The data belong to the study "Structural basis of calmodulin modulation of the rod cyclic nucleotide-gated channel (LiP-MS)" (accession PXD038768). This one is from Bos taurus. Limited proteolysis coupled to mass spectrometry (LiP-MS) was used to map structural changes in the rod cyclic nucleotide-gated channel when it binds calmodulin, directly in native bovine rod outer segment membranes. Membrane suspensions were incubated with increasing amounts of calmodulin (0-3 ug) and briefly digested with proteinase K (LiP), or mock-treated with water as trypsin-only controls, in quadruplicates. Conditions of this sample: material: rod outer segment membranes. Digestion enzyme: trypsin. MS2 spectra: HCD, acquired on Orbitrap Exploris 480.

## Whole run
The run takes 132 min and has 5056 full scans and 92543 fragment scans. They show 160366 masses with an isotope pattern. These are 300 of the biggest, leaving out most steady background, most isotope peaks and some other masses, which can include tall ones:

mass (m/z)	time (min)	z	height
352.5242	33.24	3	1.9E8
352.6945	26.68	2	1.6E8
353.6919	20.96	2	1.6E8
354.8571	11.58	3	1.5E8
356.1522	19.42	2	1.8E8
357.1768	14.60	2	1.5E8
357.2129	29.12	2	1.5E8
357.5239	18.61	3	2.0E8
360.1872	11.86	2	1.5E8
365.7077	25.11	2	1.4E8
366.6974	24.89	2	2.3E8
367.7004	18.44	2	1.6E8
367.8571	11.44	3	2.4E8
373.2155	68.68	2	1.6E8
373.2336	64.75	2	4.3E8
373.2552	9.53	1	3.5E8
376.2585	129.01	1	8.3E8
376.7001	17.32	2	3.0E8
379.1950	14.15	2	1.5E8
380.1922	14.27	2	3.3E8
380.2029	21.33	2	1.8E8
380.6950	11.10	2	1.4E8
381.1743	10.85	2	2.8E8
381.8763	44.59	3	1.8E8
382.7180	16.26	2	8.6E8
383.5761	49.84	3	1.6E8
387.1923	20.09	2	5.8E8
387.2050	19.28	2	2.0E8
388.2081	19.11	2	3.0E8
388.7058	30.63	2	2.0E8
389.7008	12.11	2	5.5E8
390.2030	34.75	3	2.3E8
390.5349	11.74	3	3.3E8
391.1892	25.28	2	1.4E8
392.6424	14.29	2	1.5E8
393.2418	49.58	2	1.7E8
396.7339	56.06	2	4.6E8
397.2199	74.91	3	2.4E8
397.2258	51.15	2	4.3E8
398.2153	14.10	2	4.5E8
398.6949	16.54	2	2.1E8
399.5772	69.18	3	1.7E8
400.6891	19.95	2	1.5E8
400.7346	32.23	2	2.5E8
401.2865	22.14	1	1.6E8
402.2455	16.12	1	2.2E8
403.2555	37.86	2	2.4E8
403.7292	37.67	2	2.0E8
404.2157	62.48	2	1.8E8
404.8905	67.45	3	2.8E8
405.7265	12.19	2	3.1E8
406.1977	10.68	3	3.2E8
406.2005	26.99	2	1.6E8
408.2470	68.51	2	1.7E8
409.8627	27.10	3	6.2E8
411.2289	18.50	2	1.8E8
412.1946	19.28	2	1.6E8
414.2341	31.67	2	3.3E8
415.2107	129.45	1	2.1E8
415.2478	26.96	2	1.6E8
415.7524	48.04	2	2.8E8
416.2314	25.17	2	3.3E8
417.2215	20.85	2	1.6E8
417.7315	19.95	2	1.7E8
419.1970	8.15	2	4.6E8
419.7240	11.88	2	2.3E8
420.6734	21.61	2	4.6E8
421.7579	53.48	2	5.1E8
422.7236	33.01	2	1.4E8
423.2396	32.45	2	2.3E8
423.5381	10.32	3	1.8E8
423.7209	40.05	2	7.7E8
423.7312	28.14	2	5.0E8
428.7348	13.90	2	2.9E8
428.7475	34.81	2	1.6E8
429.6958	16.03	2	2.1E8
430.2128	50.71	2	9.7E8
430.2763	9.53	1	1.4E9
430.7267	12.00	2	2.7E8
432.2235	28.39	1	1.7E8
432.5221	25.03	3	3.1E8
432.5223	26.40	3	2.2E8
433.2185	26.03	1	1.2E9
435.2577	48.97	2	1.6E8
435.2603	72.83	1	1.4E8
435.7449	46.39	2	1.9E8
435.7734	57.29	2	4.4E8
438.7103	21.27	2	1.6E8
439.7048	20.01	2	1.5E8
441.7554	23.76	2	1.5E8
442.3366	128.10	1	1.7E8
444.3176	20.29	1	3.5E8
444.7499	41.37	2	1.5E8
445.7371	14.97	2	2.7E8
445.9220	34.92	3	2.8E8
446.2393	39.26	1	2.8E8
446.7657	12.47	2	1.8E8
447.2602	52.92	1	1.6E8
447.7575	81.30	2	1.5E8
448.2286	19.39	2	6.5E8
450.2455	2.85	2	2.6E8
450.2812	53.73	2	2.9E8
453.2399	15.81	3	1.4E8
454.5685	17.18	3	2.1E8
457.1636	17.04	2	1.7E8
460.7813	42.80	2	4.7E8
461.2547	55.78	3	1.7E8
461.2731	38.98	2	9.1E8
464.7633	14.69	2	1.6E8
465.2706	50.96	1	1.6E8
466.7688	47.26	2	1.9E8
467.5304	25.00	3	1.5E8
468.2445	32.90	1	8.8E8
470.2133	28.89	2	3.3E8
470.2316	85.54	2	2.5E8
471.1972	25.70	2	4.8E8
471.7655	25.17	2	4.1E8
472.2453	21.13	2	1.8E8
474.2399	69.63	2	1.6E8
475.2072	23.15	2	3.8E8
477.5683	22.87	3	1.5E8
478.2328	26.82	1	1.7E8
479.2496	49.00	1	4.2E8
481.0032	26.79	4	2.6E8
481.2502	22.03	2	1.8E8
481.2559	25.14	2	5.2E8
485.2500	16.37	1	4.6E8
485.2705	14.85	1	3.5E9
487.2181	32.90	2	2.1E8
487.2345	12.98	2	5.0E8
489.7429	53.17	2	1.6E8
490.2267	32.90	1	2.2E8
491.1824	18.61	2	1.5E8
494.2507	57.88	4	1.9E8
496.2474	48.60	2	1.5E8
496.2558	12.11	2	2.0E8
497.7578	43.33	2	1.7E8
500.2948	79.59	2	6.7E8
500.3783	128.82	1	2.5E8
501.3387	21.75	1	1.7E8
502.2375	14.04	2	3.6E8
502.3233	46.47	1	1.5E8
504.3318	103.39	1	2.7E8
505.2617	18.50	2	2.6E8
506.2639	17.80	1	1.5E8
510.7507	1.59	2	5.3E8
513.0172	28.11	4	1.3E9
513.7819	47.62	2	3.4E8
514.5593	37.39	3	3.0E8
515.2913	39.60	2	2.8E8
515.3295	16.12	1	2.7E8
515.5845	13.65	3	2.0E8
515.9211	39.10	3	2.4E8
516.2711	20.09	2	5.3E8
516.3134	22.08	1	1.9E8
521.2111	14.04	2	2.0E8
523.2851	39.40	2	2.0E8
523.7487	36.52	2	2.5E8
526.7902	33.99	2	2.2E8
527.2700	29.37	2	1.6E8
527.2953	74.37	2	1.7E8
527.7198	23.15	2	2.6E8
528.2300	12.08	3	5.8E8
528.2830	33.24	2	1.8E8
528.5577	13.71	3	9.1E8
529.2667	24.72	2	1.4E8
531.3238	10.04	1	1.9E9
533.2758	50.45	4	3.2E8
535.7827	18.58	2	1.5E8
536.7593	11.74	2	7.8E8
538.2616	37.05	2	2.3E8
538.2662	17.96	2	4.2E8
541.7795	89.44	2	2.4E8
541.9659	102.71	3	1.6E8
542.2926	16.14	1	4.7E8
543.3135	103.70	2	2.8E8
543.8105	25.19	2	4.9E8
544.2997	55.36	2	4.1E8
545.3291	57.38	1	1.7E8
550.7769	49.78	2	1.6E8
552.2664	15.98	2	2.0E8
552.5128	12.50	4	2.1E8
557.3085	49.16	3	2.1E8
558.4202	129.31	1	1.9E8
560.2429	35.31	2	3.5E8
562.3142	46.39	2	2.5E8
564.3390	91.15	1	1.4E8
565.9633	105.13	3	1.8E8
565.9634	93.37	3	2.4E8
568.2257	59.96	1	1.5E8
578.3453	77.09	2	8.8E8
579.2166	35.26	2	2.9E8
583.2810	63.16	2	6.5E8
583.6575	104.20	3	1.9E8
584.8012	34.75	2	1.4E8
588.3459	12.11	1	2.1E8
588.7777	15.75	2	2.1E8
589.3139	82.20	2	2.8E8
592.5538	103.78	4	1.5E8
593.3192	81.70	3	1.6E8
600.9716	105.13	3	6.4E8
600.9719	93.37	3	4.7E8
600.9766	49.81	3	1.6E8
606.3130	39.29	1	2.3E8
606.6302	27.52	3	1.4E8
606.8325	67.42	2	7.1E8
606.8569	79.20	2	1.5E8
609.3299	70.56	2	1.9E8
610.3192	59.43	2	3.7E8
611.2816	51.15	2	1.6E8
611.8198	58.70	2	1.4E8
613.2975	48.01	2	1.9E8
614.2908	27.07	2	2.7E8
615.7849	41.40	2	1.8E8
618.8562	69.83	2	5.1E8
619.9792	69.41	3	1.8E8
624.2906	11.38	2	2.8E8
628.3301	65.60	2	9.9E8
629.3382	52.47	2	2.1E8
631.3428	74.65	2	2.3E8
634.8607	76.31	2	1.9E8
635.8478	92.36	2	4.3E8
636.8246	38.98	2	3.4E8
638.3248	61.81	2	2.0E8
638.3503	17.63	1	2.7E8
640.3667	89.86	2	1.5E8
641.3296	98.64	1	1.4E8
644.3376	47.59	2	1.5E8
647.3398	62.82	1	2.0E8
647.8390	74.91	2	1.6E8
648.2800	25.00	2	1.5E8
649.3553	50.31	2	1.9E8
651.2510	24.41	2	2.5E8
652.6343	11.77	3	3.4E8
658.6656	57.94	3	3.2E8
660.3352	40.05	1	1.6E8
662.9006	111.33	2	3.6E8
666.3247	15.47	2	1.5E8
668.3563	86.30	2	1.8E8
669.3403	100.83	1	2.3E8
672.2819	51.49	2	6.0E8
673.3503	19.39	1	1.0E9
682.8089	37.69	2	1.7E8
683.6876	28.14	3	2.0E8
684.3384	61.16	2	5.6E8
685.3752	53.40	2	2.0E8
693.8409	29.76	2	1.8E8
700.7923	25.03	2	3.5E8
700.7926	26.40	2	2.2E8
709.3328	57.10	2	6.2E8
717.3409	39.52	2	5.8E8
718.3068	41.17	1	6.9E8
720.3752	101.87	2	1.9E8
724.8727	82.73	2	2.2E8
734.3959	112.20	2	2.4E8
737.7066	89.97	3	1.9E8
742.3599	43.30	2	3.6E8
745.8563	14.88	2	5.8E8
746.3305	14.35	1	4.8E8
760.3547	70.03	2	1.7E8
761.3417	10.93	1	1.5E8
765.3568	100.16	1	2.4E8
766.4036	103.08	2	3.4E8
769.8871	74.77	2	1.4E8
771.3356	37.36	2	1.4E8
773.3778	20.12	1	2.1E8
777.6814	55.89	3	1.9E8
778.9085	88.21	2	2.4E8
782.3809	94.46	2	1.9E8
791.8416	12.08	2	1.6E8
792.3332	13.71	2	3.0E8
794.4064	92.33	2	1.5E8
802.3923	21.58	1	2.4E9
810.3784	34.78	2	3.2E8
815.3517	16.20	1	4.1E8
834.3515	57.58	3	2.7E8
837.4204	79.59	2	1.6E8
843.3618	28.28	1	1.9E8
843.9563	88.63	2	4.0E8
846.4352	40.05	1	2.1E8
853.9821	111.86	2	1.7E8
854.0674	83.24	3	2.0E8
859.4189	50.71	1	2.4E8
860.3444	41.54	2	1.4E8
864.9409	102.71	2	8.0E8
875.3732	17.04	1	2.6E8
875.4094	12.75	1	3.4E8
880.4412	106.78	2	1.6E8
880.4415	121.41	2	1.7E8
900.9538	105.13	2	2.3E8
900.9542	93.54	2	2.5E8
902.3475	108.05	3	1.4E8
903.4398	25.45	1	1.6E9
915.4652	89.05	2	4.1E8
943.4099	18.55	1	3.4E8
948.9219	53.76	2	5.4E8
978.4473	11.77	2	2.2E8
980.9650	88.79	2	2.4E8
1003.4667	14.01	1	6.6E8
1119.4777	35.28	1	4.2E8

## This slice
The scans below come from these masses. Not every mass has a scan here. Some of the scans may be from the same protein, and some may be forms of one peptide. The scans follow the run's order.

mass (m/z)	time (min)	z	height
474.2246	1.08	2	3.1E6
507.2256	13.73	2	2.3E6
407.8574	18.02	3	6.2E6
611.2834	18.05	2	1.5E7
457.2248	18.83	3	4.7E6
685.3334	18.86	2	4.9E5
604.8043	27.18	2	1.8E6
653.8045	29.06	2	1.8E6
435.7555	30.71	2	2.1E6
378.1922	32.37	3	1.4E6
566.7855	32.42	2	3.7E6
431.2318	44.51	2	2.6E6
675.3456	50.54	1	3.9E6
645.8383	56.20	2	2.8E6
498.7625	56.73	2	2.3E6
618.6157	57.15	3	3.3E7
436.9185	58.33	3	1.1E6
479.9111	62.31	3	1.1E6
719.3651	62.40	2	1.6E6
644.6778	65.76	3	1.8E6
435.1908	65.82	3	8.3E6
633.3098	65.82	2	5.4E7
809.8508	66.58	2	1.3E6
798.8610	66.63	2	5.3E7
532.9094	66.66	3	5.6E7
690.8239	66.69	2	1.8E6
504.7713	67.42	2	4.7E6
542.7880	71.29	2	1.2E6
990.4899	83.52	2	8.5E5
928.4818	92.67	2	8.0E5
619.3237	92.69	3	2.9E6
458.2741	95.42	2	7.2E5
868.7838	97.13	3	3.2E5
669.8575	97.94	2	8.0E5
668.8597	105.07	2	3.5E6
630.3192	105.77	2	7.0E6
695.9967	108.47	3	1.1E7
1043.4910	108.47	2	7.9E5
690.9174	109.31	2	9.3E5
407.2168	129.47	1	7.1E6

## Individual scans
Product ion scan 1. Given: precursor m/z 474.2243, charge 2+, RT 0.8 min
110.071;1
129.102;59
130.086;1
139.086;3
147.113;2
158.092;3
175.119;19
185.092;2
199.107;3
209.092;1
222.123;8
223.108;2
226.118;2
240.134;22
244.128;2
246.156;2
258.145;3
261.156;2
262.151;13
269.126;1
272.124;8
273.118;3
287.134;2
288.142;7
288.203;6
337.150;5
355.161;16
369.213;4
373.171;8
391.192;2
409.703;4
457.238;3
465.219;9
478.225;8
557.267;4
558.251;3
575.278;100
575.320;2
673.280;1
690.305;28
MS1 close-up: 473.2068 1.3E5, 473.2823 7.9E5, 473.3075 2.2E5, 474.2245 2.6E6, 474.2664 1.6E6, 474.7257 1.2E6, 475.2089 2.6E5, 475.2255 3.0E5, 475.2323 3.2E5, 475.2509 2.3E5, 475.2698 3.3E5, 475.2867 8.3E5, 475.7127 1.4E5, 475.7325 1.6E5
Ions assigned: none
Likeliest peptide: no peptide assigned

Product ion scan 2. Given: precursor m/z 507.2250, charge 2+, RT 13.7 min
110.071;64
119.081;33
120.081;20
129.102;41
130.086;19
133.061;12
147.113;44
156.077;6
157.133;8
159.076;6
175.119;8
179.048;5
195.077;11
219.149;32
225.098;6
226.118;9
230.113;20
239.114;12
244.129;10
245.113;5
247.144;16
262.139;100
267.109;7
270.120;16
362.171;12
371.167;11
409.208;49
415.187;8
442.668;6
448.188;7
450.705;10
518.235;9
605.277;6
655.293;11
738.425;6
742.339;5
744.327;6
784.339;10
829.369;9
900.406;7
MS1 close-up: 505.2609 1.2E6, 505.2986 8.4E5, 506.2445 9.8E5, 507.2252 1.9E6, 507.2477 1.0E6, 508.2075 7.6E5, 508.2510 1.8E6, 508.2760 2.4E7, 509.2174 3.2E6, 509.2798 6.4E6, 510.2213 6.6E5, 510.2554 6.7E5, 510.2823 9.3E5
Ions assigned: immonium H (110.07); immonium F (120.08); y1 (133.06); b2 (230.11); y2 (270.12); y3 (371.17); y7-NH3²⁺ (448.19); y4 (518.24); y5 (655.29); b6 (744.33); y6 (784.34)
Likeliest peptide: TQEHFTHN
Match confidence: almost certain, 99%
Could also be: none close
Protein: Protein phosphatase 3 catalytic subunit alpha (PPP3CA, P48452)

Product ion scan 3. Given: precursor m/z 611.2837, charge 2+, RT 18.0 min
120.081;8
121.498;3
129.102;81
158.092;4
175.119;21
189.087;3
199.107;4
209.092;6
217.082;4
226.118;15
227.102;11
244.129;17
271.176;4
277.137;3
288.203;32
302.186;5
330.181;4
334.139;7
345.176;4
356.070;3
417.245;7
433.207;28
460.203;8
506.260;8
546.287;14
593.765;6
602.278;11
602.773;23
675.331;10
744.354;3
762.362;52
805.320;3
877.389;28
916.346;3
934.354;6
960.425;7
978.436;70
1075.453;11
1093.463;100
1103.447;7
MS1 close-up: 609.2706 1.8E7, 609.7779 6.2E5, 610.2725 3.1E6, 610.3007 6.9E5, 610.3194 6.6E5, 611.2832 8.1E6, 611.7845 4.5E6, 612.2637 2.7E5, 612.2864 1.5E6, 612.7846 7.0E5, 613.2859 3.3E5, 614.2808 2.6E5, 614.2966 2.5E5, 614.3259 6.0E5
Ions assigned: y1-NH3 (158.09); y1 (175.12); int. DT-CO (189.09); int. DT (217.08); b2-H2O (226.12); b2-NH3 (227.10); b2 (244.13); y2-NH3 (271.18); y2 (288.20); b3 (345.18); y3 (417.25); b4 (460.20); y4 (546.29); precursor-H2O²⁺ (602.28); precursor-NH3²⁺ (602.77); y5 (675.33); y6-H2O (744.35); y6 (762.36); b7 (805.32); y7 (877.39); b8-H2O (916.35); b8 (934.35); y8-H2O (960.43); y8 (978.44); y9-H2O (1075.45); y9 (1093.46)
Likeliest peptide: KDTDSEEEIR
Match confidence: almost certain, 99%
Could also be: none close
Protein: Calmodulin (CALM, P62157)

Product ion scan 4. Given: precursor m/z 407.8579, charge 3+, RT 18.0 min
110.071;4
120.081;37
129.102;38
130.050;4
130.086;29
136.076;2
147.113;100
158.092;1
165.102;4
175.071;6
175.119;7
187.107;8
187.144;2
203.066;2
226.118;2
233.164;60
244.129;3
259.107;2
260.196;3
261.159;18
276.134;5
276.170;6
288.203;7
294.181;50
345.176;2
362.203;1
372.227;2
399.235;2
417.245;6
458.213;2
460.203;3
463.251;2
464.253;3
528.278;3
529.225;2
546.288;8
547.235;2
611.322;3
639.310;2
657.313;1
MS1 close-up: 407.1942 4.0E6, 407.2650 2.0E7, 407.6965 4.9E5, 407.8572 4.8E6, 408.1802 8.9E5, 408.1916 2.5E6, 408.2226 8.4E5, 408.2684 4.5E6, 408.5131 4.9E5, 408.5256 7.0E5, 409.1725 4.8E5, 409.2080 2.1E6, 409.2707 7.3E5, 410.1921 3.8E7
The same neutral mass and time as scan 3, whose b2, b3, b4, y2, y3 and y4 are here too. So it is probably the same peptide, although on its own this scan gives no match.
Ions assigned: none
Likeliest peptide: no reliable match

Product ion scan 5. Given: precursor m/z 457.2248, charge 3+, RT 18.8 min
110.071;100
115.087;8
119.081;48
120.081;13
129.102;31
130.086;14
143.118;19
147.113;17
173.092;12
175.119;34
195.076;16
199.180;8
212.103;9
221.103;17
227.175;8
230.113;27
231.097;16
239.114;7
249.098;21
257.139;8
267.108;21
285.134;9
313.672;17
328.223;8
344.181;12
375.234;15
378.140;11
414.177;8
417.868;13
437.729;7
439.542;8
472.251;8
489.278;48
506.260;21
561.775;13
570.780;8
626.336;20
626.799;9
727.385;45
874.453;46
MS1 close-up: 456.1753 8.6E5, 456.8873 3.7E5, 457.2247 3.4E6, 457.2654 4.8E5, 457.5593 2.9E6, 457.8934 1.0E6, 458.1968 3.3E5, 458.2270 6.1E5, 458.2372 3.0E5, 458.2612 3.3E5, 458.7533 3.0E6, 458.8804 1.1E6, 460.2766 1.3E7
Against scan 2, the neutral mass is about 356.22 Da heavier. The peaks in common include scan 2's b2. Moved by the same mass: scan 2's y1 to 489.28 (y4 here), y2 to 626.34 (y5 here), y3 to 727.39 (y6 here), y4 to 874.45 (y7 here).
Ions assigned: immonium H (110.07); immonium F (120.08); y1 (175.12); b2-H2O (212.10); int. TH-H2O (221.10); b2 (230.11); int. TH (239.11); int. EH-H2O (249.10); int. HF-CO (257.14); int. EH (267.11); int. HF (285.13); y5²⁺ (313.67); y3 (375.23); int. EHF (414.18); y7²⁺ (437.73); y4-NH3 (472.25); y4 (489.28); y8²⁺ (506.26); y9-H2O²⁺ (561.78); y9²⁺ (570.78); y5 (626.34); y6 (727.39); y7 (874.45)
Likeliest peptide: TQEHFTHNTVR
Match confidence: almost certain, 99%
Could also be: none close
Protein: Protein phosphatase 3 catalytic subunit alpha (PPP3CA, P48452)

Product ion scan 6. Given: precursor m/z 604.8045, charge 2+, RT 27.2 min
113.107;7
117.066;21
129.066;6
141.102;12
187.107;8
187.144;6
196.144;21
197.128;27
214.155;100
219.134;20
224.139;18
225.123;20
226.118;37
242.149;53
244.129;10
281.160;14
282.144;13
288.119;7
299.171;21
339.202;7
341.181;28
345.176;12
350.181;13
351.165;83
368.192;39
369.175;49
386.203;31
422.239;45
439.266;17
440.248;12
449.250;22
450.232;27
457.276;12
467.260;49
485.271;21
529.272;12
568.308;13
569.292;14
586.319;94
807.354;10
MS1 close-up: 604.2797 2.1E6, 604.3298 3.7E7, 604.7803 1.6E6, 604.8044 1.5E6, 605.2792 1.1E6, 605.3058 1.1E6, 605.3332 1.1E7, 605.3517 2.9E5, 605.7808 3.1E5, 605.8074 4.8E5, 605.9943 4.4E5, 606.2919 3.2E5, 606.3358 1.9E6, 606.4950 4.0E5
Ions assigned: y2-NH3 (244.13); y6 (529.27)
Likeliest peptide: DNITHVPGGGNK
Match confidence: about even, 55%
Could also be: another sequence or form (about even, 45%)
Protein: Microtubule-associated protein tau (MAPT, P29172), if the peptide is right

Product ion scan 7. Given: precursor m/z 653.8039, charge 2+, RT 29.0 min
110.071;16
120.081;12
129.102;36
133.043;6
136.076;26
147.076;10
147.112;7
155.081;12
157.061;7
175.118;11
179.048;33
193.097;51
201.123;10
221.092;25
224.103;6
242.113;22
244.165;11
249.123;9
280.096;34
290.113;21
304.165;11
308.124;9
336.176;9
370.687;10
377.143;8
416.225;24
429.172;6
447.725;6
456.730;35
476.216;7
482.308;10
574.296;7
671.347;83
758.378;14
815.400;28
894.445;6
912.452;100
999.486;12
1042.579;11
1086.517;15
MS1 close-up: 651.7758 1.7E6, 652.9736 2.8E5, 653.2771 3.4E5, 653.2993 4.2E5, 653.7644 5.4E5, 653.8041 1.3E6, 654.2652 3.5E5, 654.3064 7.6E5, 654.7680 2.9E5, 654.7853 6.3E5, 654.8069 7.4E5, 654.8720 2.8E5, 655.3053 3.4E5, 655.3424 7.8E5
Ions assigned: immonium Y (136.08); int. PG (155.08); y1 (175.12); a2 (193.10); b2 (221.09); int. SPG-H2O (224.10); int. SPG (242.11); b3-H2O (290.11); b3 (308.12); y7²⁺ (336.18); y8-H2O²⁺ (370.69); b4-H2O (377.14); y4 (416.23); y10-H2O²⁺ (447.73); y10²⁺ (456.73); y6 (574.30); y7 (671.35); y8 (758.38); y9 (815.40); y10-H2O (894.45); y10 (912.45); y11 (999.49); y12 (1086.52)
Likeliest peptide: GYSSPGSPGTPGSR
Match confidence: almost certain, 99%
Could also be: none close
Protein: Microtubule-associated protein tau (MAPT, P29172)

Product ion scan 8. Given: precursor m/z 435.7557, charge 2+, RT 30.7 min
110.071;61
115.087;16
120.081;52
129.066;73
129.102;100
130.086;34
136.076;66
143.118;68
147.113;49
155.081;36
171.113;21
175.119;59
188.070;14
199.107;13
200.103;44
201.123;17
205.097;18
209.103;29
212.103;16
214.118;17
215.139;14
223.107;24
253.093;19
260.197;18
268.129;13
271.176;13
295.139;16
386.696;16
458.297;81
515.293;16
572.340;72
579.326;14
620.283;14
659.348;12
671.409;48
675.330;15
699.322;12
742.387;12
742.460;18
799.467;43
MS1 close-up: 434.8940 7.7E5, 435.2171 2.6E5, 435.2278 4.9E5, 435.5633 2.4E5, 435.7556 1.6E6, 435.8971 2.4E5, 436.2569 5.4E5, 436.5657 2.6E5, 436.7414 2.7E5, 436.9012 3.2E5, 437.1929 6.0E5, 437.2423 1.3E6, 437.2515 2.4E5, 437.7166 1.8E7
Ions assigned: b2 (129.07); y1-H2O (129.10); y1-NH3 (130.09); y1 (147.11); b3 (200.10); y2 (260.20); y4 (458.30); y5 (572.34); y6 (671.41); y8 (799.47)
Likeliest peptide: AGAVNPTIK
Match confidence: almost certain, 99%
Could also be: none close
Protein: Dipeptidyl peptidase 4 (DPP4, P81425)

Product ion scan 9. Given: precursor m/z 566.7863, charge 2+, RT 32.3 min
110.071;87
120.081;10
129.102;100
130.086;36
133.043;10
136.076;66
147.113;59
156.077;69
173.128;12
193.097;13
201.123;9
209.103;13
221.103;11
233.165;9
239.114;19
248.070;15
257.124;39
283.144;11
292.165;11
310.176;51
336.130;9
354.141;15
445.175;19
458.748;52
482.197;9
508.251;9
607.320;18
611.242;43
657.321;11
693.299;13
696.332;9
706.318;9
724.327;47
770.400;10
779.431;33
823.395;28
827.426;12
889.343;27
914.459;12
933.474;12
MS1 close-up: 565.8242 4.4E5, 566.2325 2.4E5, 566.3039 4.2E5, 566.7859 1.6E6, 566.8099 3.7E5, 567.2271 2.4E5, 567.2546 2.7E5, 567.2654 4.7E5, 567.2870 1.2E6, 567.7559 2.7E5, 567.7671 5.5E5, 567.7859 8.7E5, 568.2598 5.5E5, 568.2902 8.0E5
Ions assigned: immonium H (110.07); y1-H2O (129.10); y1-NH3 (130.09); immonium Y (136.08); y1 (147.11); y2-H2O (292.17); y2 (310.18); b3-H2O (336.13); b3 (354.14); y8²⁺ (458.75); b5 (482.20); b6 (611.24); a7 (696.33); b7-H2O (706.32); b7 (724.33); y7 (779.43); b8 (823.40)
Likeliest peptide: TDHGAEIVYK
Match confidence: almost certain, 99%
Could also be: none close
Protein: Microtubule-associated protein tau (MAPT, P29172)

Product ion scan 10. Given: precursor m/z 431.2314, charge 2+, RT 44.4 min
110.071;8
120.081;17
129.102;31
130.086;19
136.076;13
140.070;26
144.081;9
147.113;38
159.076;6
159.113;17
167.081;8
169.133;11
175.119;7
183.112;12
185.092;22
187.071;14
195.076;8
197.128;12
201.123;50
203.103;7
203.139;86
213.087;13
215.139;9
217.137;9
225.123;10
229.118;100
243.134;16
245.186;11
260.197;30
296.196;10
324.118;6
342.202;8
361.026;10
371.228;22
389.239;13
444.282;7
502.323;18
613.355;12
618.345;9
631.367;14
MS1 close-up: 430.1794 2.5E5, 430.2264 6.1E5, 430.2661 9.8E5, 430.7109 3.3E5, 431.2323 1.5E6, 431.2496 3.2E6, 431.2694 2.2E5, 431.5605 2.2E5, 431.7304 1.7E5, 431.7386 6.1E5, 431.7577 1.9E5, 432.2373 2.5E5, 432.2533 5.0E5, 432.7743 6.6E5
Ions assigned: y1-H2O (129.10); y1-NH3 (130.09); y1 (147.11); a2 (203.10); b2-H2O (213.09); y2 (260.20); y3-H2O (371.23); y3 (389.24); y4 (502.32); y5-H2O (613.36); y5 (631.37)
Likeliest peptide: ETELELK
Match confidence: almost certain, 99%
Could also be: none close
Protein: Septin-8 (SEPTIN8, Q0VCP4)

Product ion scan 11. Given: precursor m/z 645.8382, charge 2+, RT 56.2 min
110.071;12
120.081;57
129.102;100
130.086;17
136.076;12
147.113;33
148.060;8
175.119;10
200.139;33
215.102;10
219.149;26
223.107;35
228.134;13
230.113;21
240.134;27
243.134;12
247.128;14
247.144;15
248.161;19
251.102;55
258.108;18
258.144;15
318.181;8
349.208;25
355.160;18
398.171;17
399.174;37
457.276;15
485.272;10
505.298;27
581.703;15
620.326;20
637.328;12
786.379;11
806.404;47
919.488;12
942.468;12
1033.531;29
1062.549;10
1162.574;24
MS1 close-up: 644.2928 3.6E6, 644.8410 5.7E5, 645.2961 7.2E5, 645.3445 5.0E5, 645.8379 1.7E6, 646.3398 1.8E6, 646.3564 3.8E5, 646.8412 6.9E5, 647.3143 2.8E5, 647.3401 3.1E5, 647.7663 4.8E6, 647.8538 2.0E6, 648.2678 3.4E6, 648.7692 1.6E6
Ions assigned: y1-H2O (129.10); y1-NH3 (130.09); y1 (147.11); b2-H2O (240.13); y2 (248.16); b2 (258.14); y3 (349.21); b3-NH3 (355.16); a4 (457.28); b4 (485.27); y5 (505.30); y6 (620.33); precursor-NH3²⁺ (637.33); b6 (786.38); y7 (806.40); y8 (919.49); b8 (942.47); y9 (1033.53); y10 (1162.57)
Likeliest peptide: KENIWDGVTTK
Match confidence: almost certain, 99%
Could also be: none close
Protein: Protein kinase C beta type (PRKCB, P05126)

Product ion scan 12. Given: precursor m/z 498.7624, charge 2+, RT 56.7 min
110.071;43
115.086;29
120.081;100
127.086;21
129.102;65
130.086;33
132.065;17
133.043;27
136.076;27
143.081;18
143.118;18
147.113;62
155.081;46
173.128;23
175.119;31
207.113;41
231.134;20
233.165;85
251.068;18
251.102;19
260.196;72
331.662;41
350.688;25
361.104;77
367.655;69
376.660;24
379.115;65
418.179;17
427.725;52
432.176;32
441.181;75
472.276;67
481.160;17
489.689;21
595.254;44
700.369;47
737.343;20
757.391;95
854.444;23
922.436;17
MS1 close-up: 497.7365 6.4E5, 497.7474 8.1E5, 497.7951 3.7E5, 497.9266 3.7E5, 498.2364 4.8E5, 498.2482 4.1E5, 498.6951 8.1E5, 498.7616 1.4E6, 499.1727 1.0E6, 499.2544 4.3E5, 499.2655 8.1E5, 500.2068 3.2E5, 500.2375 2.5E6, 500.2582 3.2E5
Ions assigned: a2 (115.09); y1-H2O (129.10); y1-NH3 (130.09); b2 (143.08); y1 (147.11); y2 (260.20); y6²⁺ (350.69); y8²⁺ (427.73); int. PMPD (441.18); y4 (472.28); int. PGPMPD (595.25); y6 (700.37); y7 (757.39); y8 (854.44)
Likeliest peptide: AAPGPMPDLK
Match confidence: almost certain, 99%
Could also be: none close
Protein: Microtubule-associated protein tau (MAPT, P29172)

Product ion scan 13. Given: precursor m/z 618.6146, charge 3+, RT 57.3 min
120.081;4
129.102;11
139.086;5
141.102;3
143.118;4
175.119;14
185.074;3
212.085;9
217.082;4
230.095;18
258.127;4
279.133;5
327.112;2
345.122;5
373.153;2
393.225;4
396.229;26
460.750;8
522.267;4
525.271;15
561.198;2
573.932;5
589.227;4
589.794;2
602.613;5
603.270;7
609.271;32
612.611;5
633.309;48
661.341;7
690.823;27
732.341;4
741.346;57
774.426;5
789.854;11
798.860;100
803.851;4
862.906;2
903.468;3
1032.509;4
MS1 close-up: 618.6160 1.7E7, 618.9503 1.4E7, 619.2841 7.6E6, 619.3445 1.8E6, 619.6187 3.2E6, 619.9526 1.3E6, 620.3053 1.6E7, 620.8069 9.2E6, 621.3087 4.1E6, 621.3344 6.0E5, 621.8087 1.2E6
Ions assigned: immonium F (120.08); y1 (175.12); int. TD (217.08); b2-H2O (258.13); b3 (373.15); y3 (393.23); y6²⁺ (396.23); y7²⁺ (460.75); y4 (522.27); y8²⁺ (525.27); b5 (589.23); y9²⁺ (589.79); precursor-H2O³⁺ (612.61); y10²⁺ (633.31); y5-NH3 (661.34); y11²⁺ (690.82); y12-H2O²⁺ (732.34); y12²⁺ (741.35); y6-NH3 (774.43); y13²⁺ (789.85); y7-NH3 (903.47); y8-NH3 (1032.51)
Likeliest peptide: M[+15.9949]KD[-18.0106]TDSEEEIREAFR
Match confidence: less likely, 30%
Could also be: another sequence or form (more likely than not, 70%)
Protein: Calmodulin (CALM, P62157), if the peptide is right

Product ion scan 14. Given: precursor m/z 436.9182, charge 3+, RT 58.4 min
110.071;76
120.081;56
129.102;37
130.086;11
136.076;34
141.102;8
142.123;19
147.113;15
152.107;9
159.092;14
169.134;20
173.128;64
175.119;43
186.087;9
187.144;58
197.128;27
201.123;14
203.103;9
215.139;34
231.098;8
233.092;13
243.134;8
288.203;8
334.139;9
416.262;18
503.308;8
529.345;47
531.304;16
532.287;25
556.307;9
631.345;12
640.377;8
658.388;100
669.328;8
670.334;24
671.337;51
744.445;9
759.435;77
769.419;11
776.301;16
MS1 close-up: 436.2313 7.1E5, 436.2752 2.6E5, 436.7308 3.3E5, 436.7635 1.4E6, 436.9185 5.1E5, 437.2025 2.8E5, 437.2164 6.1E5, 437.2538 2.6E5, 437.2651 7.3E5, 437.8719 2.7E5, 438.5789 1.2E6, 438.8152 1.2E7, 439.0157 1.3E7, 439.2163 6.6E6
Ions assigned: immonium H (110.07); immonium F (120.08); y1-H2O (129.10); y1-NH3 (130.09); y1 (147.11); b9²⁺ (531.30)
Likeliest peptide: KLDFIHLHGTK
Match confidence: about even, 60%
Could also be: another sequence or form (about even, 40%)
Protein: Dipeptidyl peptidase 4 (DPP4, P81425), if the peptide is right

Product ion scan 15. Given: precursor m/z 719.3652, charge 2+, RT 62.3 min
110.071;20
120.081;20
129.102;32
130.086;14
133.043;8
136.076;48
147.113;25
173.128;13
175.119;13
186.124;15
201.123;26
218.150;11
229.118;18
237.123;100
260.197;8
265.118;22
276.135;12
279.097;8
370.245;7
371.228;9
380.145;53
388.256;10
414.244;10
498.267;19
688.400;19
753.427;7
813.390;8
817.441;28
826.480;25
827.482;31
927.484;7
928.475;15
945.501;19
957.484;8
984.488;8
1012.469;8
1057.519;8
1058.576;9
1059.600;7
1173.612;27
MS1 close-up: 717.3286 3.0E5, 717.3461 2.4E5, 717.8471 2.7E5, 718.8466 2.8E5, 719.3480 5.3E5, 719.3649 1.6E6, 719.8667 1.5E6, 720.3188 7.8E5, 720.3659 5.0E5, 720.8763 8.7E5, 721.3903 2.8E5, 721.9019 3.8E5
Ions assigned: y1-H2O (129.10); y1-NH3 (130.09); immonium Y (136.08); y1 (147.11); int. DL-CO (201.12); int. DL (229.12); a2 (237.12); y2 (260.20); b2 (265.12); int. YD (279.10); y3-H2O (370.25); y3-NH3 (371.23); b3 (380.15); y3 (388.26); y6 (688.40); y7 (817.44); y8-H2O (927.48); y8-NH3 (928.48); y8 (945.50); y9 (1058.58); y10 (1173.61)
Likeliest peptide: TYDLQESNVQLK
Match confidence: almost certain, 99%
Could also be: none close
Protein: Septin-8 (SEPTIN8, Q0VCP4)

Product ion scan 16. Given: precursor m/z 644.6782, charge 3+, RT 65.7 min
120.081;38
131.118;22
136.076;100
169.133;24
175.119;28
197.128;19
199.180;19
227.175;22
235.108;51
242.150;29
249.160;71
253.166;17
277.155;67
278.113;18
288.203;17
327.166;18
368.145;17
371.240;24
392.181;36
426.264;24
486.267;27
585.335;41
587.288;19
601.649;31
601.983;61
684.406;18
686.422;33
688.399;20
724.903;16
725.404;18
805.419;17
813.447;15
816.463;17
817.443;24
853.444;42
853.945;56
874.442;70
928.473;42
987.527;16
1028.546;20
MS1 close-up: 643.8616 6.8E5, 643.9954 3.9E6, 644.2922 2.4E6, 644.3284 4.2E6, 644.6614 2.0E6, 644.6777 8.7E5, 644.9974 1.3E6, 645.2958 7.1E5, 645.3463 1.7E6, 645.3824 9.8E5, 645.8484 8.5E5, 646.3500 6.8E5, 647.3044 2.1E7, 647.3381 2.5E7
Relative to scan 15, the neutral mass is about 494.30 Da heavier. Shared peaks include scan 15's y6 and y7. Shifted by that mass: scan 15's b3 to 874.44 (b7 here).
Ions assigned: immonium Y (136.08); b3-H2O²⁺ (175.12); b2-NH3 (253.17); int. PQT (327.17); int. YDL (392.18); y6 (688.40); y7 (817.44); b7 (874.44); y8-NH3 (928.47); b8 (987.53)
Likeliest peptide: LRPQTYDLQESNVQLK
Match confidence: highly likely, 90%
Could also be: none close
Protein: Septin-8 (SEPTIN8, Q0VCP4)

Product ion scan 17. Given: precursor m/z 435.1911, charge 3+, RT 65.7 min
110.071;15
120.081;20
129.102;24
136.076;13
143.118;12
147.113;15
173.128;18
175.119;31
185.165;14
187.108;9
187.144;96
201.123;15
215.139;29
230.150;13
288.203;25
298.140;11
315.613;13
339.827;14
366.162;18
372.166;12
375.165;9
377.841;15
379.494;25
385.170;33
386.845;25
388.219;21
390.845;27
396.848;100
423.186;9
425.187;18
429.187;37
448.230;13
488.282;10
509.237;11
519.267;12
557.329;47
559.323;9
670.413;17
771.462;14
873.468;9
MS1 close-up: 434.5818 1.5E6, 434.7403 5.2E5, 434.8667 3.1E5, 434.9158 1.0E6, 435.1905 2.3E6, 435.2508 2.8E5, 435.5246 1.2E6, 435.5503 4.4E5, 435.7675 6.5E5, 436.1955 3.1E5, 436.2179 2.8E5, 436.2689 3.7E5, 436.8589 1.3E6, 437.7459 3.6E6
Ions assigned: none
Likeliest peptide: unassigned

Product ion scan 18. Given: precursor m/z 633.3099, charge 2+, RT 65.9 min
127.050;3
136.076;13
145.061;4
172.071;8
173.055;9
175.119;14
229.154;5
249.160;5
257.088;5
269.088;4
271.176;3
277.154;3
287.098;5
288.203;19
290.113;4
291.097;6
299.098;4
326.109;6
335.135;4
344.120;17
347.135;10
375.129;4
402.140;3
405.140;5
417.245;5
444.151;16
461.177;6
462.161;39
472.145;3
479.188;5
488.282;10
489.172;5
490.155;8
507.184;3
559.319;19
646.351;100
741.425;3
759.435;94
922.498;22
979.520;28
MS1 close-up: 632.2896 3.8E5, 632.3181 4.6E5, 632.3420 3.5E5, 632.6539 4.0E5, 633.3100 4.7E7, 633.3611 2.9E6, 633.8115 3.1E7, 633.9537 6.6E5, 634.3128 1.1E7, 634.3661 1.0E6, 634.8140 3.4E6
Ions assigned: immonium Y (136.08); a2 (145.06); int. GN (172.07); b2 (173.06); y1 (175.12); int. YI-CO (249.16); b3-H2O (269.09); y2-NH3 (271.18); int. YI (277.15); b3 (287.10); y2 (288.20); b4-H2O (326.11); int. NGY (335.14); b4 (344.12); y3 (417.25); a5 (479.19); y4 (488.28); b5-H2O (489.17); b5-NH3 (490.16); b5 (507.18); y5 (559.32); y6 (646.35); y7-H2O (741.43); y7 (759.44); y8 (922.50); y9 (979.52)
Likeliest peptide: DGNGYISAAELR
Match confidence: almost certain, 99%
Could also be: none close
Protein: Calmodulin (CALM, P62157)

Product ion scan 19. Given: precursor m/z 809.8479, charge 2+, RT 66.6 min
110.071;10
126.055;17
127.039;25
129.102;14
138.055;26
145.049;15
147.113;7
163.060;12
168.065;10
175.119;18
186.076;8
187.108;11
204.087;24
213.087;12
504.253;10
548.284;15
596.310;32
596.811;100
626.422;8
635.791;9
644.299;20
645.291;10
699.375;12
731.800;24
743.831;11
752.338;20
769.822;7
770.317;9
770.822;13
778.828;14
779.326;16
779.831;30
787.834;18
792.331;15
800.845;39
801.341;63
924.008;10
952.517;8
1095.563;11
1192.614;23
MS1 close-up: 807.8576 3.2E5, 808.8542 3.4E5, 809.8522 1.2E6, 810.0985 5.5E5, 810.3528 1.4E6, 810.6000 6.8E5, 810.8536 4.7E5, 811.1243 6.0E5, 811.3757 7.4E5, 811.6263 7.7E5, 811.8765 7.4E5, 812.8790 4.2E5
Ions assigned: none
Likeliest peptide: no peptide assigned

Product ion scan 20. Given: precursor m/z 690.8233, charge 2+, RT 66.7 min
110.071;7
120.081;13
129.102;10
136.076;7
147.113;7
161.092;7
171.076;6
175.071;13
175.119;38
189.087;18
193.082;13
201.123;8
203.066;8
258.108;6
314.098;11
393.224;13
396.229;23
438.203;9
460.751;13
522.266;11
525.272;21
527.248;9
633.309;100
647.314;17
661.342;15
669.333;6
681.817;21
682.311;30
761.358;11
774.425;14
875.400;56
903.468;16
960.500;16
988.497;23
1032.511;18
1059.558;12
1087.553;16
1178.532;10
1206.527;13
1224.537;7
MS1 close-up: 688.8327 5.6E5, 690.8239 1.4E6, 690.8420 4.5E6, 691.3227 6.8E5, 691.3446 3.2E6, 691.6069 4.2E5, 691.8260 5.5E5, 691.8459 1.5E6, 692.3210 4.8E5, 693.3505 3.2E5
Ions assigned: immonium F (120.08); a2 (175.07); y1 (175.12); b2 (203.07); b3-H2O (314.10); y3 (393.22); y6²⁺ (396.23); y7²⁺ (460.75); y4 (522.27); y8²⁺ (525.27); y10²⁺ (633.31); y5-NH3 (661.34); precursor-H2O²⁺ (681.82); precursor-NH3²⁺ (682.31); y6-NH3 (774.43); y7-NH3 (903.47); y8-NH3 (1032.51); a10 (1178.53); b10 (1206.53)
Likeliest peptide: DSEEEIREAFR
Match confidence: almost certain, 99%
Could also be: none close
Protein: Calmodulin (CALM, P62157)

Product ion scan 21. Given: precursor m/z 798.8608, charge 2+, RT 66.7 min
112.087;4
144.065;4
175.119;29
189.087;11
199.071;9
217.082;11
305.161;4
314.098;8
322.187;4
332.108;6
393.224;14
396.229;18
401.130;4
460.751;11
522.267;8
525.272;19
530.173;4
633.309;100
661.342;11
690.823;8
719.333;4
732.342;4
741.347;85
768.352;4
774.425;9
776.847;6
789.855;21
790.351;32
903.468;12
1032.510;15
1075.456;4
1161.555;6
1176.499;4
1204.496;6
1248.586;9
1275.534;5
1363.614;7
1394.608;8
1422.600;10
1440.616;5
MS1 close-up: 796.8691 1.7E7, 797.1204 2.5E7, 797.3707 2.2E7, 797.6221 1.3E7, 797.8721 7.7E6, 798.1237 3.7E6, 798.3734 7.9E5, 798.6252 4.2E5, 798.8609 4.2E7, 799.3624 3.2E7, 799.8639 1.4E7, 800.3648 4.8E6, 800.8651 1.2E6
Relative to scan 20, the neutral mass is about 216.08 Da heavier. Recurring here: scan 20's y1, y3, y4, y6²⁺, y7²⁺, y8²⁺ and y10²⁺. Shifted by that mass: that scan's b10 to 1422.60 (b12 here).
Ions assigned: immonium R-NH3 (112.09); y1 (175.12); a2 (189.09); b2-H2O (199.07); b2 (217.08); y2-NH3 (305.16); b3-H2O (314.10); y2 (322.19); b3 (332.11); y3 (393.22); y6²⁺ (396.23); b4-H2O (401.13); y7²⁺ (460.75); y4 (522.27); y8²⁺ (525.27); b5-H2O (530.17); y10²⁺ (633.31); y5-NH3 (661.34); y11²⁺ (690.82); y12-H2O²⁺ (732.34); y12²⁺ (741.35); y6-NH3 (774.43); precursor-H2O²⁺ (789.86); precursor-NH3²⁺ (790.35); y7-NH3 (903.47); y8-NH3 (1032.51); b9 (1075.46); y9-NH3 (1161.56); a10 (1176.50); b10 (1204.50); y10-NH3 (1248.59); b11 (1275.53); y11-NH3 (1363.61); a12 (1394.61); b12 (1422.60)
Likeliest peptide: DTDSEEEIREAFR
Match confidence: almost certain, 99%
Could also be: none close
Protein: Calmodulin (CALM, P62157)

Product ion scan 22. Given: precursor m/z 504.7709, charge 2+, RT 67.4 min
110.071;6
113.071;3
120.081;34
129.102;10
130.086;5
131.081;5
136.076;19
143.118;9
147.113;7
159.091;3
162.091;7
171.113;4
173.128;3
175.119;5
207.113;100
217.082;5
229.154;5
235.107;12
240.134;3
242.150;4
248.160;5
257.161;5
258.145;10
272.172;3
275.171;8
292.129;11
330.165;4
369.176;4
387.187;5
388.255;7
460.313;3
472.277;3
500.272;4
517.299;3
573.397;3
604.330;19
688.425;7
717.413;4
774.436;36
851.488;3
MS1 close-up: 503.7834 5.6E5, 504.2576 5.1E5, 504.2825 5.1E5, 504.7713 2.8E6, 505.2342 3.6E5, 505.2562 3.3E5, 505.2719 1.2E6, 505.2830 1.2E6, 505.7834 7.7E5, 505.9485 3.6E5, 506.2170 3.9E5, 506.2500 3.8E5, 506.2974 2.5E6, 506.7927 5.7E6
Ions assigned: immonium F (120.08); y1-H2O (129.10); y1-NH3 (130.09); int. GI-CO (143.12); y1 (147.11); int. GI (171.11); a2 (207.11); int. SE (217.08); b2 (235.11); int. LQ (242.15); y2-H2O (257.16); y2-NH3 (258.15); y2 (275.17); b3 (292.13); int. ISE (330.17); int. GISE (387.19); y3 (388.26); y4-NH3 (500.27); y4 (517.30); y5 (604.33); y6 (717.41); y7 (774.44)
Likeliest peptide: SFGISELQK
Match confidence: almost certain, 99%
Could also be: none close
Protein: Protein kinase C beta type (PRKCB, P05126)

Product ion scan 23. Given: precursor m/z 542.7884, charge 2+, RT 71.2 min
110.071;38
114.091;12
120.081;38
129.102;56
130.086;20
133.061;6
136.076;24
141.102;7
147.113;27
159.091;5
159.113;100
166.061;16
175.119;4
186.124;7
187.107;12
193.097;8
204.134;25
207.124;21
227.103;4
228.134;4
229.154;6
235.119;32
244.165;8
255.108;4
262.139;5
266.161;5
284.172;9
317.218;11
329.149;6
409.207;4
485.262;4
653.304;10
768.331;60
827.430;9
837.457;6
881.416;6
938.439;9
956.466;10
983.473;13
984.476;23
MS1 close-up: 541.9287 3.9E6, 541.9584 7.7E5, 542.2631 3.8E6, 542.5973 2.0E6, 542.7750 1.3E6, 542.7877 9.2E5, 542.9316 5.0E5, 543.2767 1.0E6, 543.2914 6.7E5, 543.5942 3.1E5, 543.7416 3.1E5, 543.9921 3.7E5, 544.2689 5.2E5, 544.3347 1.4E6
Ions assigned: immonium F (120.08); y1-H2O (129.10); y1-NH3 (130.09); y1 (147.11); y2 (262.14); y3 (409.21); y7 (827.43); y8 (956.47)
Likeliest peptide: KEAFSLFDK
Match confidence: highly likely, 90%
Could also be: none close
Protein: Calmodulin (CALM, P62157)

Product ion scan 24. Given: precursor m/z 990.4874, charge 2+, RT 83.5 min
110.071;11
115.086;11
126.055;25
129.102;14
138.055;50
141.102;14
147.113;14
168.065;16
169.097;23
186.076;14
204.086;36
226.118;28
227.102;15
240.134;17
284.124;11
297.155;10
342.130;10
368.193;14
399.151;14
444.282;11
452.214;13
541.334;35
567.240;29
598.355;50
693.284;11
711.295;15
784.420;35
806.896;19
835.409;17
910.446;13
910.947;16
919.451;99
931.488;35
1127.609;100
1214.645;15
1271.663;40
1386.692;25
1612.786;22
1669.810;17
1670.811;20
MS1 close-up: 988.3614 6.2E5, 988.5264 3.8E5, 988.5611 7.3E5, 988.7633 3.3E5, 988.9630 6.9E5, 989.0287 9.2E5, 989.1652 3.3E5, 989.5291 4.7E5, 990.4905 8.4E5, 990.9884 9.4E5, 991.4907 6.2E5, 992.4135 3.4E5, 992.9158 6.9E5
Ions assigned: a2 (115.09); y1-H2O (129.10); int. AP-CO (141.10); y1 (147.11); int. AP (169.10); int. PAG (226.12); int. PE (227.10); b3 (240.13); int. GPE (284.12); int. APAG (297.16); int. PED (342.13); b5 (368.19); int. GPED (399.15); y4 (444.28); int. PAGPE (452.21); y5 (541.33); int. PAGPED (567.24); y6 (598.36); y8 (784.42); y16²⁺ (806.90); y17²⁺ (835.41); y19-H2O²⁺ (910.45); y19-NH3²⁺ (910.95); y19²⁺ (919.45); y9 (931.49); y11 (1127.61); y12 (1214.65); y13 (1271.66); y14 (1386.69); y16 (1612.79); y17 (1669.81); y17 M+1 (1670.81)
Likeliest peptide: AAPAGPEDGSPVFGEGPPSLK
Match confidence: almost certain, 99%
Could also be: none close
Protein: Adhesion G protein-coupled receptor A2 (ADGRA2, F1MYY2)

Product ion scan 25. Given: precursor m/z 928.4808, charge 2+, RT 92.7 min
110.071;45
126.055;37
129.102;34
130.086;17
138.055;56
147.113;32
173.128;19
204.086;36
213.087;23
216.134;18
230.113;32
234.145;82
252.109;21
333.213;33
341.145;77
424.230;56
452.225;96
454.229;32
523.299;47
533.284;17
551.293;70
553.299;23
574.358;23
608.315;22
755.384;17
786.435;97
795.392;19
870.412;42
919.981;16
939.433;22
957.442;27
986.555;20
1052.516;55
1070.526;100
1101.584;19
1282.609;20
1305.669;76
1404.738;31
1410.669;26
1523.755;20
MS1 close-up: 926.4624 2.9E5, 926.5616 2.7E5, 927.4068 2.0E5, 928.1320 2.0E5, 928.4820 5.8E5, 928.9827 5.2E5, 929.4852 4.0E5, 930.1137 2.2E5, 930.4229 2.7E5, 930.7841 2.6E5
Ions assigned: immonium H (110.07); y1-H2O (129.10); y1-NH3 (130.09); y1 (147.11); a2 (173.13); int. PD (213.09); y2-H2O (216.13); y2 (234.15); int. GGH (252.11); y3 (333.21); int. PDQ (341.15); a5 (424.23); b5 (452.23); int. LPDQ (454.23); a6 (523.30); b6-H2O (533.28); b6 (551.29); int. PDQLV (553.30); y5 (574.36); b7 (608.32); b8 (755.38); y7 (786.44); b9 (870.41); b10-H2O (939.43); b10 (957.44); y9 (986.56); b11-H2O (1052.52); b11 (1070.53); y10 (1101.58); b13 (1282.61); y12 (1305.67); y13 (1404.74); b14 (1410.67); b15 (1523.76)
Likeliest peptide: SLGGHVGFDSLPDQLVSK
Match confidence: almost certain, 99%
Could also be: none close
Protein: Septin-8 (SEPTIN8, Q0VCP4)

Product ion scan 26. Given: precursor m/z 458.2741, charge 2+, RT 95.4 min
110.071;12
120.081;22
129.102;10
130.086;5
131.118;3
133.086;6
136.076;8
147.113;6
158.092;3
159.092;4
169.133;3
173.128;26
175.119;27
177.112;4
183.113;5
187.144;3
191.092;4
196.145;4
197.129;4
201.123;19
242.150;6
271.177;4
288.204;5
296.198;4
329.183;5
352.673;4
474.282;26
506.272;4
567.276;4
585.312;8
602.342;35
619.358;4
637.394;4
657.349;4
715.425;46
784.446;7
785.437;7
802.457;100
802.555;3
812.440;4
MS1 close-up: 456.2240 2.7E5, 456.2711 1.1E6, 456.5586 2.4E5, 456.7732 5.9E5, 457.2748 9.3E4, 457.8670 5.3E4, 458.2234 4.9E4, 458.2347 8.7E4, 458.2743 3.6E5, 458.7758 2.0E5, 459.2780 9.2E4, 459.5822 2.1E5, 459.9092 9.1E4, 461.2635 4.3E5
Ions assigned: y1-NH3 (158.09); immonium W (159.09); a2 (173.13); y1 (175.12); b2-H2O (183.11); b2 (201.12); int. LQ (242.15); y2-NH3 (271.18); y2 (288.20); b3-H2O (296.20); int. SLQ (329.18); y3 (474.28); y4-NH3 (585.31); y4 (602.34); y5 (715.43); y6-H2O (784.45); y6-NH3 (785.44); y6 (802.46)
Likeliest peptide: ISLQWLR
Match confidence: highly likely, 95%
Could also be: none close
Protein: Dipeptidyl peptidase 4 (DPP4, P81425)

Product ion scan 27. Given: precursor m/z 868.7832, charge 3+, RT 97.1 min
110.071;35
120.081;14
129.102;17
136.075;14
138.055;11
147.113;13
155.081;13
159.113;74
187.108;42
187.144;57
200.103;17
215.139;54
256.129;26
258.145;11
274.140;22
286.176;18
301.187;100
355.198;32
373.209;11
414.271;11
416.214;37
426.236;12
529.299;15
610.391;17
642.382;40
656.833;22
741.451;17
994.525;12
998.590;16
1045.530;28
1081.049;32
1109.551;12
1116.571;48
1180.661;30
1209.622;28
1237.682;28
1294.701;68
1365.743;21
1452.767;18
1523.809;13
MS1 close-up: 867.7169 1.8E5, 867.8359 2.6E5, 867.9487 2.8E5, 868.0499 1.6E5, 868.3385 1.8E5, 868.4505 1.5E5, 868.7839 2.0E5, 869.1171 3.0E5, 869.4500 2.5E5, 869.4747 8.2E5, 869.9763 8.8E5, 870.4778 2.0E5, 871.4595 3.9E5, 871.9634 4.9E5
Ions assigned: none
Likeliest peptide: unknown
A peptide near this m/z would explain some peaks: TLASAGGPDNLVLLDPGK/2 at m/z 869.47, with y1 (147.11); b2 (215.14); b3 (286.18); y3 (301.19); b4 (373.21); y4 (416.21); y5 (529.30); y6 (642.38); y7 (741.45); y11 (1180.66); y12 (1237.68); y13 (1294.70); y14 (1365.74); y15 (1452.77); y16 (1523.81)

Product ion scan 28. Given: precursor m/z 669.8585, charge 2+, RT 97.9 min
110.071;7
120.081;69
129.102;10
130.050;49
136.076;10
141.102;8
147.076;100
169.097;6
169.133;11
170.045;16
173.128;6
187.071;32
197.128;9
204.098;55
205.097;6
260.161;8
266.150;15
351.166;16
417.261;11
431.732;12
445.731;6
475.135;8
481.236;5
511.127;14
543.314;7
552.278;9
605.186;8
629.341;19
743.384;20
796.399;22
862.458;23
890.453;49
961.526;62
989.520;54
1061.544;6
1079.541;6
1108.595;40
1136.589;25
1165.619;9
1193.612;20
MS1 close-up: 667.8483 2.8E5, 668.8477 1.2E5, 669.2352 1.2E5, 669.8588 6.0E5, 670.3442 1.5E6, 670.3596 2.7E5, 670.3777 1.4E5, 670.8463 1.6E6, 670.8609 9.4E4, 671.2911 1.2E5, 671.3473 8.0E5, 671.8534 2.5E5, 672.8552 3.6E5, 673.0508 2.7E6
Ions assigned: immonium F (120.08); y1-NH3 (130.05); a2 (141.10); y1 (147.08); b2 (169.10); y2 (260.16); b3 (266.15); b6 (481.24); y5 (543.31); b7 (552.28); b9 (796.40); b12-H2O (1061.54)
Likeliest peptide: APPAGSAPFPVSLQ
Match confidence: almost certain, 99%
Could also be: none close
Protein: Inosine-5'-monophosphate dehydrogenase (IMPDH1, F1N066)

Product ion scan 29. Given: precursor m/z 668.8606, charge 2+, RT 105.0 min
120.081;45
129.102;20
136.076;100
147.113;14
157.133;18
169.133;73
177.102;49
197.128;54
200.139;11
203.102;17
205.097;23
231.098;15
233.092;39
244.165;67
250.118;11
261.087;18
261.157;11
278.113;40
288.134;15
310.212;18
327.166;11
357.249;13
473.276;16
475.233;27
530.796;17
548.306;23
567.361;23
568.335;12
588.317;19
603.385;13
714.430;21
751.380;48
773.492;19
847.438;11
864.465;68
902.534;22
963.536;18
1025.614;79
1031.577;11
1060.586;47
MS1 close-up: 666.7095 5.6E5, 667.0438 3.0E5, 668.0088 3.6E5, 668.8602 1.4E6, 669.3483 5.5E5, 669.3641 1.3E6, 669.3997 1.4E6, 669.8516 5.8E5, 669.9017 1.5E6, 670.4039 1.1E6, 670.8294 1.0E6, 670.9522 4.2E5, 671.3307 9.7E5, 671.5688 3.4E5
Ions assigned: immonium F (120.08); y1-H2O (129.10); y1 (147.11); a2 (177.10); b2 (205.10); y2 (244.17); b3-H2O (288.13); y3 (357.25); y5 (603.39); y7 (773.49); y8 (902.53); y9 (1031.58)
Likeliest peptide: GFTEEGIVFLPK
Match confidence: almost certain, 99%
Could also be: none close
Protein: Prostaglandin-H2 D-isomerase (PTGDS, O02853)

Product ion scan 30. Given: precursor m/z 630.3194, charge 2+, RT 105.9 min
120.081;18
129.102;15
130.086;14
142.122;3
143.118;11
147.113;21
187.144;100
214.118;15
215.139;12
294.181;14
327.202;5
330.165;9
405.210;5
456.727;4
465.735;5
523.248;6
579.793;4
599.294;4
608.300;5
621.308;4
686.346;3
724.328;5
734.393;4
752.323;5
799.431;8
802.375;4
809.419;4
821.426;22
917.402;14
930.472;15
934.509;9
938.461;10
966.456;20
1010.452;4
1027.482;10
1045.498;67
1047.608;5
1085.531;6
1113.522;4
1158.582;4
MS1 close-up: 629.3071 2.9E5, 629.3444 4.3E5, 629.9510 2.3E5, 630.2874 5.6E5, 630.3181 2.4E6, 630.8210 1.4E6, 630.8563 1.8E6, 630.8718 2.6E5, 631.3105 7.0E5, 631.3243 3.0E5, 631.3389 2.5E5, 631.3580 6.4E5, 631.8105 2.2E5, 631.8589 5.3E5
Ions assigned: immonium F (120.08); y1-H2O (129.10); y1-NH3 (130.09); y1 (147.11); y2 (294.18); b2 (330.17); int. SFGL (405.21); y8-H2O²⁺ (456.73); y8²⁺ (465.74); precursor-H2O²⁺ (621.31); a6 (724.33); b6 (752.32); y7 (799.43); y8 (930.47); a8 (938.46); b8 (966.46); a9 (1085.53); b9 (1113.52)
Likeliest peptide: [+42.0106]-MRMSFGLTFK
Match confidence: more likely than not, 65%
Could also be: another sequence or form (less likely, 35%)
Protein: NAD-dependent protein lipoamidase sirtuin-4, mitochondrial (SIRT4, Q1JQC6), if the peptide is right
Another precursor seems to contribute: VNLISFANNLR/2 at m/z 630.86, with b2 (214.12); b3 (327.20); y6 (734.39); y7 (821.43); y8 (934.51)

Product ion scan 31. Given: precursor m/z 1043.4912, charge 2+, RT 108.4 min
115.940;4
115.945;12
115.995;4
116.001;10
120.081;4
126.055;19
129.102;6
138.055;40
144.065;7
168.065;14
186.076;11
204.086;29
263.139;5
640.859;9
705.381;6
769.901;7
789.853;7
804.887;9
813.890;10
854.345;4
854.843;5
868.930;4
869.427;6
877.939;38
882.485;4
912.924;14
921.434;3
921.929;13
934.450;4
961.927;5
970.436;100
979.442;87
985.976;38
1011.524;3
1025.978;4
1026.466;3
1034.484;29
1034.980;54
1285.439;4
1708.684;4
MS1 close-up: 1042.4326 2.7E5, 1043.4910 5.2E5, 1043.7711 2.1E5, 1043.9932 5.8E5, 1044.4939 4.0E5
Against scan 21, this peptide measures about 489.26 Da heavier. Moved by the same mass, divided by the ion's charge: scan 21's y3 to 882.49 (y7 here), y4 to 1011.52 (y8 here), y6²⁺ to 640.86 (y10²⁺ here), y7²⁺ to 705.38 (y11²⁺ here), y8²⁺ to 769.90 (y12²⁺ here).
Ions assigned: immonium F (120.08); y1-H2O (129.10); y10²⁺ (640.86); y11²⁺ (705.38); y12²⁺ (769.90); b13²⁺ (789.85); y14-H2O²⁺ (868.93); y14-NH3²⁺ (869.43); y14²⁺ (877.94); y7 (882.49); b15²⁺ (912.92); b16-NH3²⁺ (961.93); b16²⁺ (970.44); y16²⁺ (985.98); y8 (1011.52); precursor-H2O²⁺ (1034.48); precursor-NH3²⁺ (1034.98)
Likeliest peptide: DTDSEEEIREAFRVFDK
Match confidence: almost certain, 99%
Could also be: none close
Protein: Calmodulin (CALM, P62157)

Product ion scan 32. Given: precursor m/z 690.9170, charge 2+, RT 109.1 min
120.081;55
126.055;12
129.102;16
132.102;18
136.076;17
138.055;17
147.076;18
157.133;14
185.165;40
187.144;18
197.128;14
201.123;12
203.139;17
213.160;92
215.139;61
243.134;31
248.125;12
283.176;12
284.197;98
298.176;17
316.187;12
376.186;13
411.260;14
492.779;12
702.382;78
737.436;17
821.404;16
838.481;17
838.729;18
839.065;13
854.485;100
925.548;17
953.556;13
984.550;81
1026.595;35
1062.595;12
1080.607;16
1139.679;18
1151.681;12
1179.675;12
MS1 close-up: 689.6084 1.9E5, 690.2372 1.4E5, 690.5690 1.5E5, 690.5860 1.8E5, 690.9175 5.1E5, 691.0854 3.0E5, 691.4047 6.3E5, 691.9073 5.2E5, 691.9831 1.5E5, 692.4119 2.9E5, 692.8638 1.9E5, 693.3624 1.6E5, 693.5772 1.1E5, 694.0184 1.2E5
Ions assigned: immonium F (120.08); y1 (147.08); a2 (185.17); int. LT-CO (187.14); int. LT-H2O (197.13); b2 (213.16); int. LT (215.14); y2 (248.13); int. PGK (283.18); b3 (284.20); y9²⁺ (492.78); y6 (702.38); y9 (984.55); y10-NH3 (1080.61)
Likeliest peptide: VLALPGKPPFLTQ
Match confidence: almost certain, 99%
Could also be: none close
Protein: Protein kinase C beta type (PRKCB, P05126)

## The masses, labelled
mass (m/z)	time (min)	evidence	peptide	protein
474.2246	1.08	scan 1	unassigned	-
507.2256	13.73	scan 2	TQEHFTHN	PPP3CA
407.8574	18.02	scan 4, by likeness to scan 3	KDTDSEEEIR	CALM
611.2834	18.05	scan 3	KDTDSEEEIR	CALM
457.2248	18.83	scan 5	TQEHFTHNTVR	PPP3CA
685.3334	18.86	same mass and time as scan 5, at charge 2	TQEHFTHNTVR	PPP3CA
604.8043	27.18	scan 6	DNITHVPGGGNK (uncertain)	MAPT, if the peptide is right
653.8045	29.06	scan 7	GYSSPGSPGTPGSR	MAPT
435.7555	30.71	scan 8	AGAVNPTIK	DPP4
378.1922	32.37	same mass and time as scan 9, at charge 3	TDHGAEIVYK	MAPT
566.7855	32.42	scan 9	TDHGAEIVYK	MAPT
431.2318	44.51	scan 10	ETELELK	SEPTIN8
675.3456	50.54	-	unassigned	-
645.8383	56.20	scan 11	KENIWDGVTTK	PRKCB
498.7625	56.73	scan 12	AAPGPMPDLK	MAPT
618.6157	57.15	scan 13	M[+15.9949]KD[-18.0106]TDSEEEIREAFR (only a guess)	CALM, if the peptide is right
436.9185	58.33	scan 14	KLDFIHLHGTK (uncertain)	DPP4, if the peptide is right
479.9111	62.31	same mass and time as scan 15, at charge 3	TYDLQESNVQLK	SEPTIN8
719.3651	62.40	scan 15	TYDLQESNVQLK	SEPTIN8
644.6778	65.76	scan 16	LRPQTYDLQESNVQLK	SEPTIN8
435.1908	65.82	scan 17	unassigned	-
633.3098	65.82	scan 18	DGNGYISAAELR	CALM
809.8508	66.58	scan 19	unassigned	-
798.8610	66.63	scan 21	DTDSEEEIREAFR	CALM
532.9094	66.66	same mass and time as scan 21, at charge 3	DTDSEEEIREAFR	CALM
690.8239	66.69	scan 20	DSEEEIREAFR	CALM
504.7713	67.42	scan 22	SFGISELQK	PRKCB
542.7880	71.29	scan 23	KEAFSLFDK	CALM
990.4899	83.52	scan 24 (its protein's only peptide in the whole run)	AAPAGPEDGSPVFGEGPPSLK	ADGRA2 (rests on one peptide)
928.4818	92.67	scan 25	SLGGHVGFDSLPDQLVSK	SEPTIN8
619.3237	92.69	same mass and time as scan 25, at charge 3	SLGGHVGFDSLPDQLVSK	SEPTIN8
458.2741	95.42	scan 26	ISLQWLR	DPP4
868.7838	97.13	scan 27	unassigned	-
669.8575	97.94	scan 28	APPAGSAPFPVSLQ	IMPDH1
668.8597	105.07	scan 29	GFTEEGIVFLPK	PTGDS
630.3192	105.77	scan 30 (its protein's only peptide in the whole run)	[+42.0106]-MRMSFGLTFK (uncertain)	SIRT4, if the peptide is right (rests on one peptide)
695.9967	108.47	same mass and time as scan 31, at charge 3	DTDSEEEIREAFRVFDK	CALM
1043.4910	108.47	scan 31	DTDSEEEIREAFRVFDK	CALM
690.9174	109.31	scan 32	VLALPGKPPFLTQ	PRKCB
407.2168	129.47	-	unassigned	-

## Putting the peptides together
- Scans 2 and 5: 2 peptides of Protein phosphatase 3 catalytic subunit alpha (PPP3CA, P48452). These scans cover residues 244-254 of its 521 residues.
- Scans 3, 18, 20, 21, 23 and 31: 6 peptides of Calmodulin (CALM, P62157). These scans cover residues 14-22 and 78-107 of its 149 residues. Scan 13 may belong here too.
- Scans 7, 9 and 12: 3 peptides of Microtubule-associated protein tau (MAPT, P29172). These scans cover residues 203-216, 252-261 and 393-402 of its 448 residues. Scan 6 may belong here too.
- Scans 8 and 26: 2 peptides of Dipeptidyl peptidase 4 (DPP4, P81425). These scans cover residues 258-266 and 310-316 of its 765 residues. Scan 14 may belong here too.
- Scans 10, 15, 16 and 25: 4 peptides of Septin-8 (SEPTIN8, Q0VCP4). These scans cover residues 20-37, 83-98 and 354-360 of its 442 residues.
- Scans 11, 22 and 32: 3 peptides of Protein kinase C beta type (PRKCB, P05126). These scans cover residues 260-268, 393-405 and 489-499 of its 671 residues.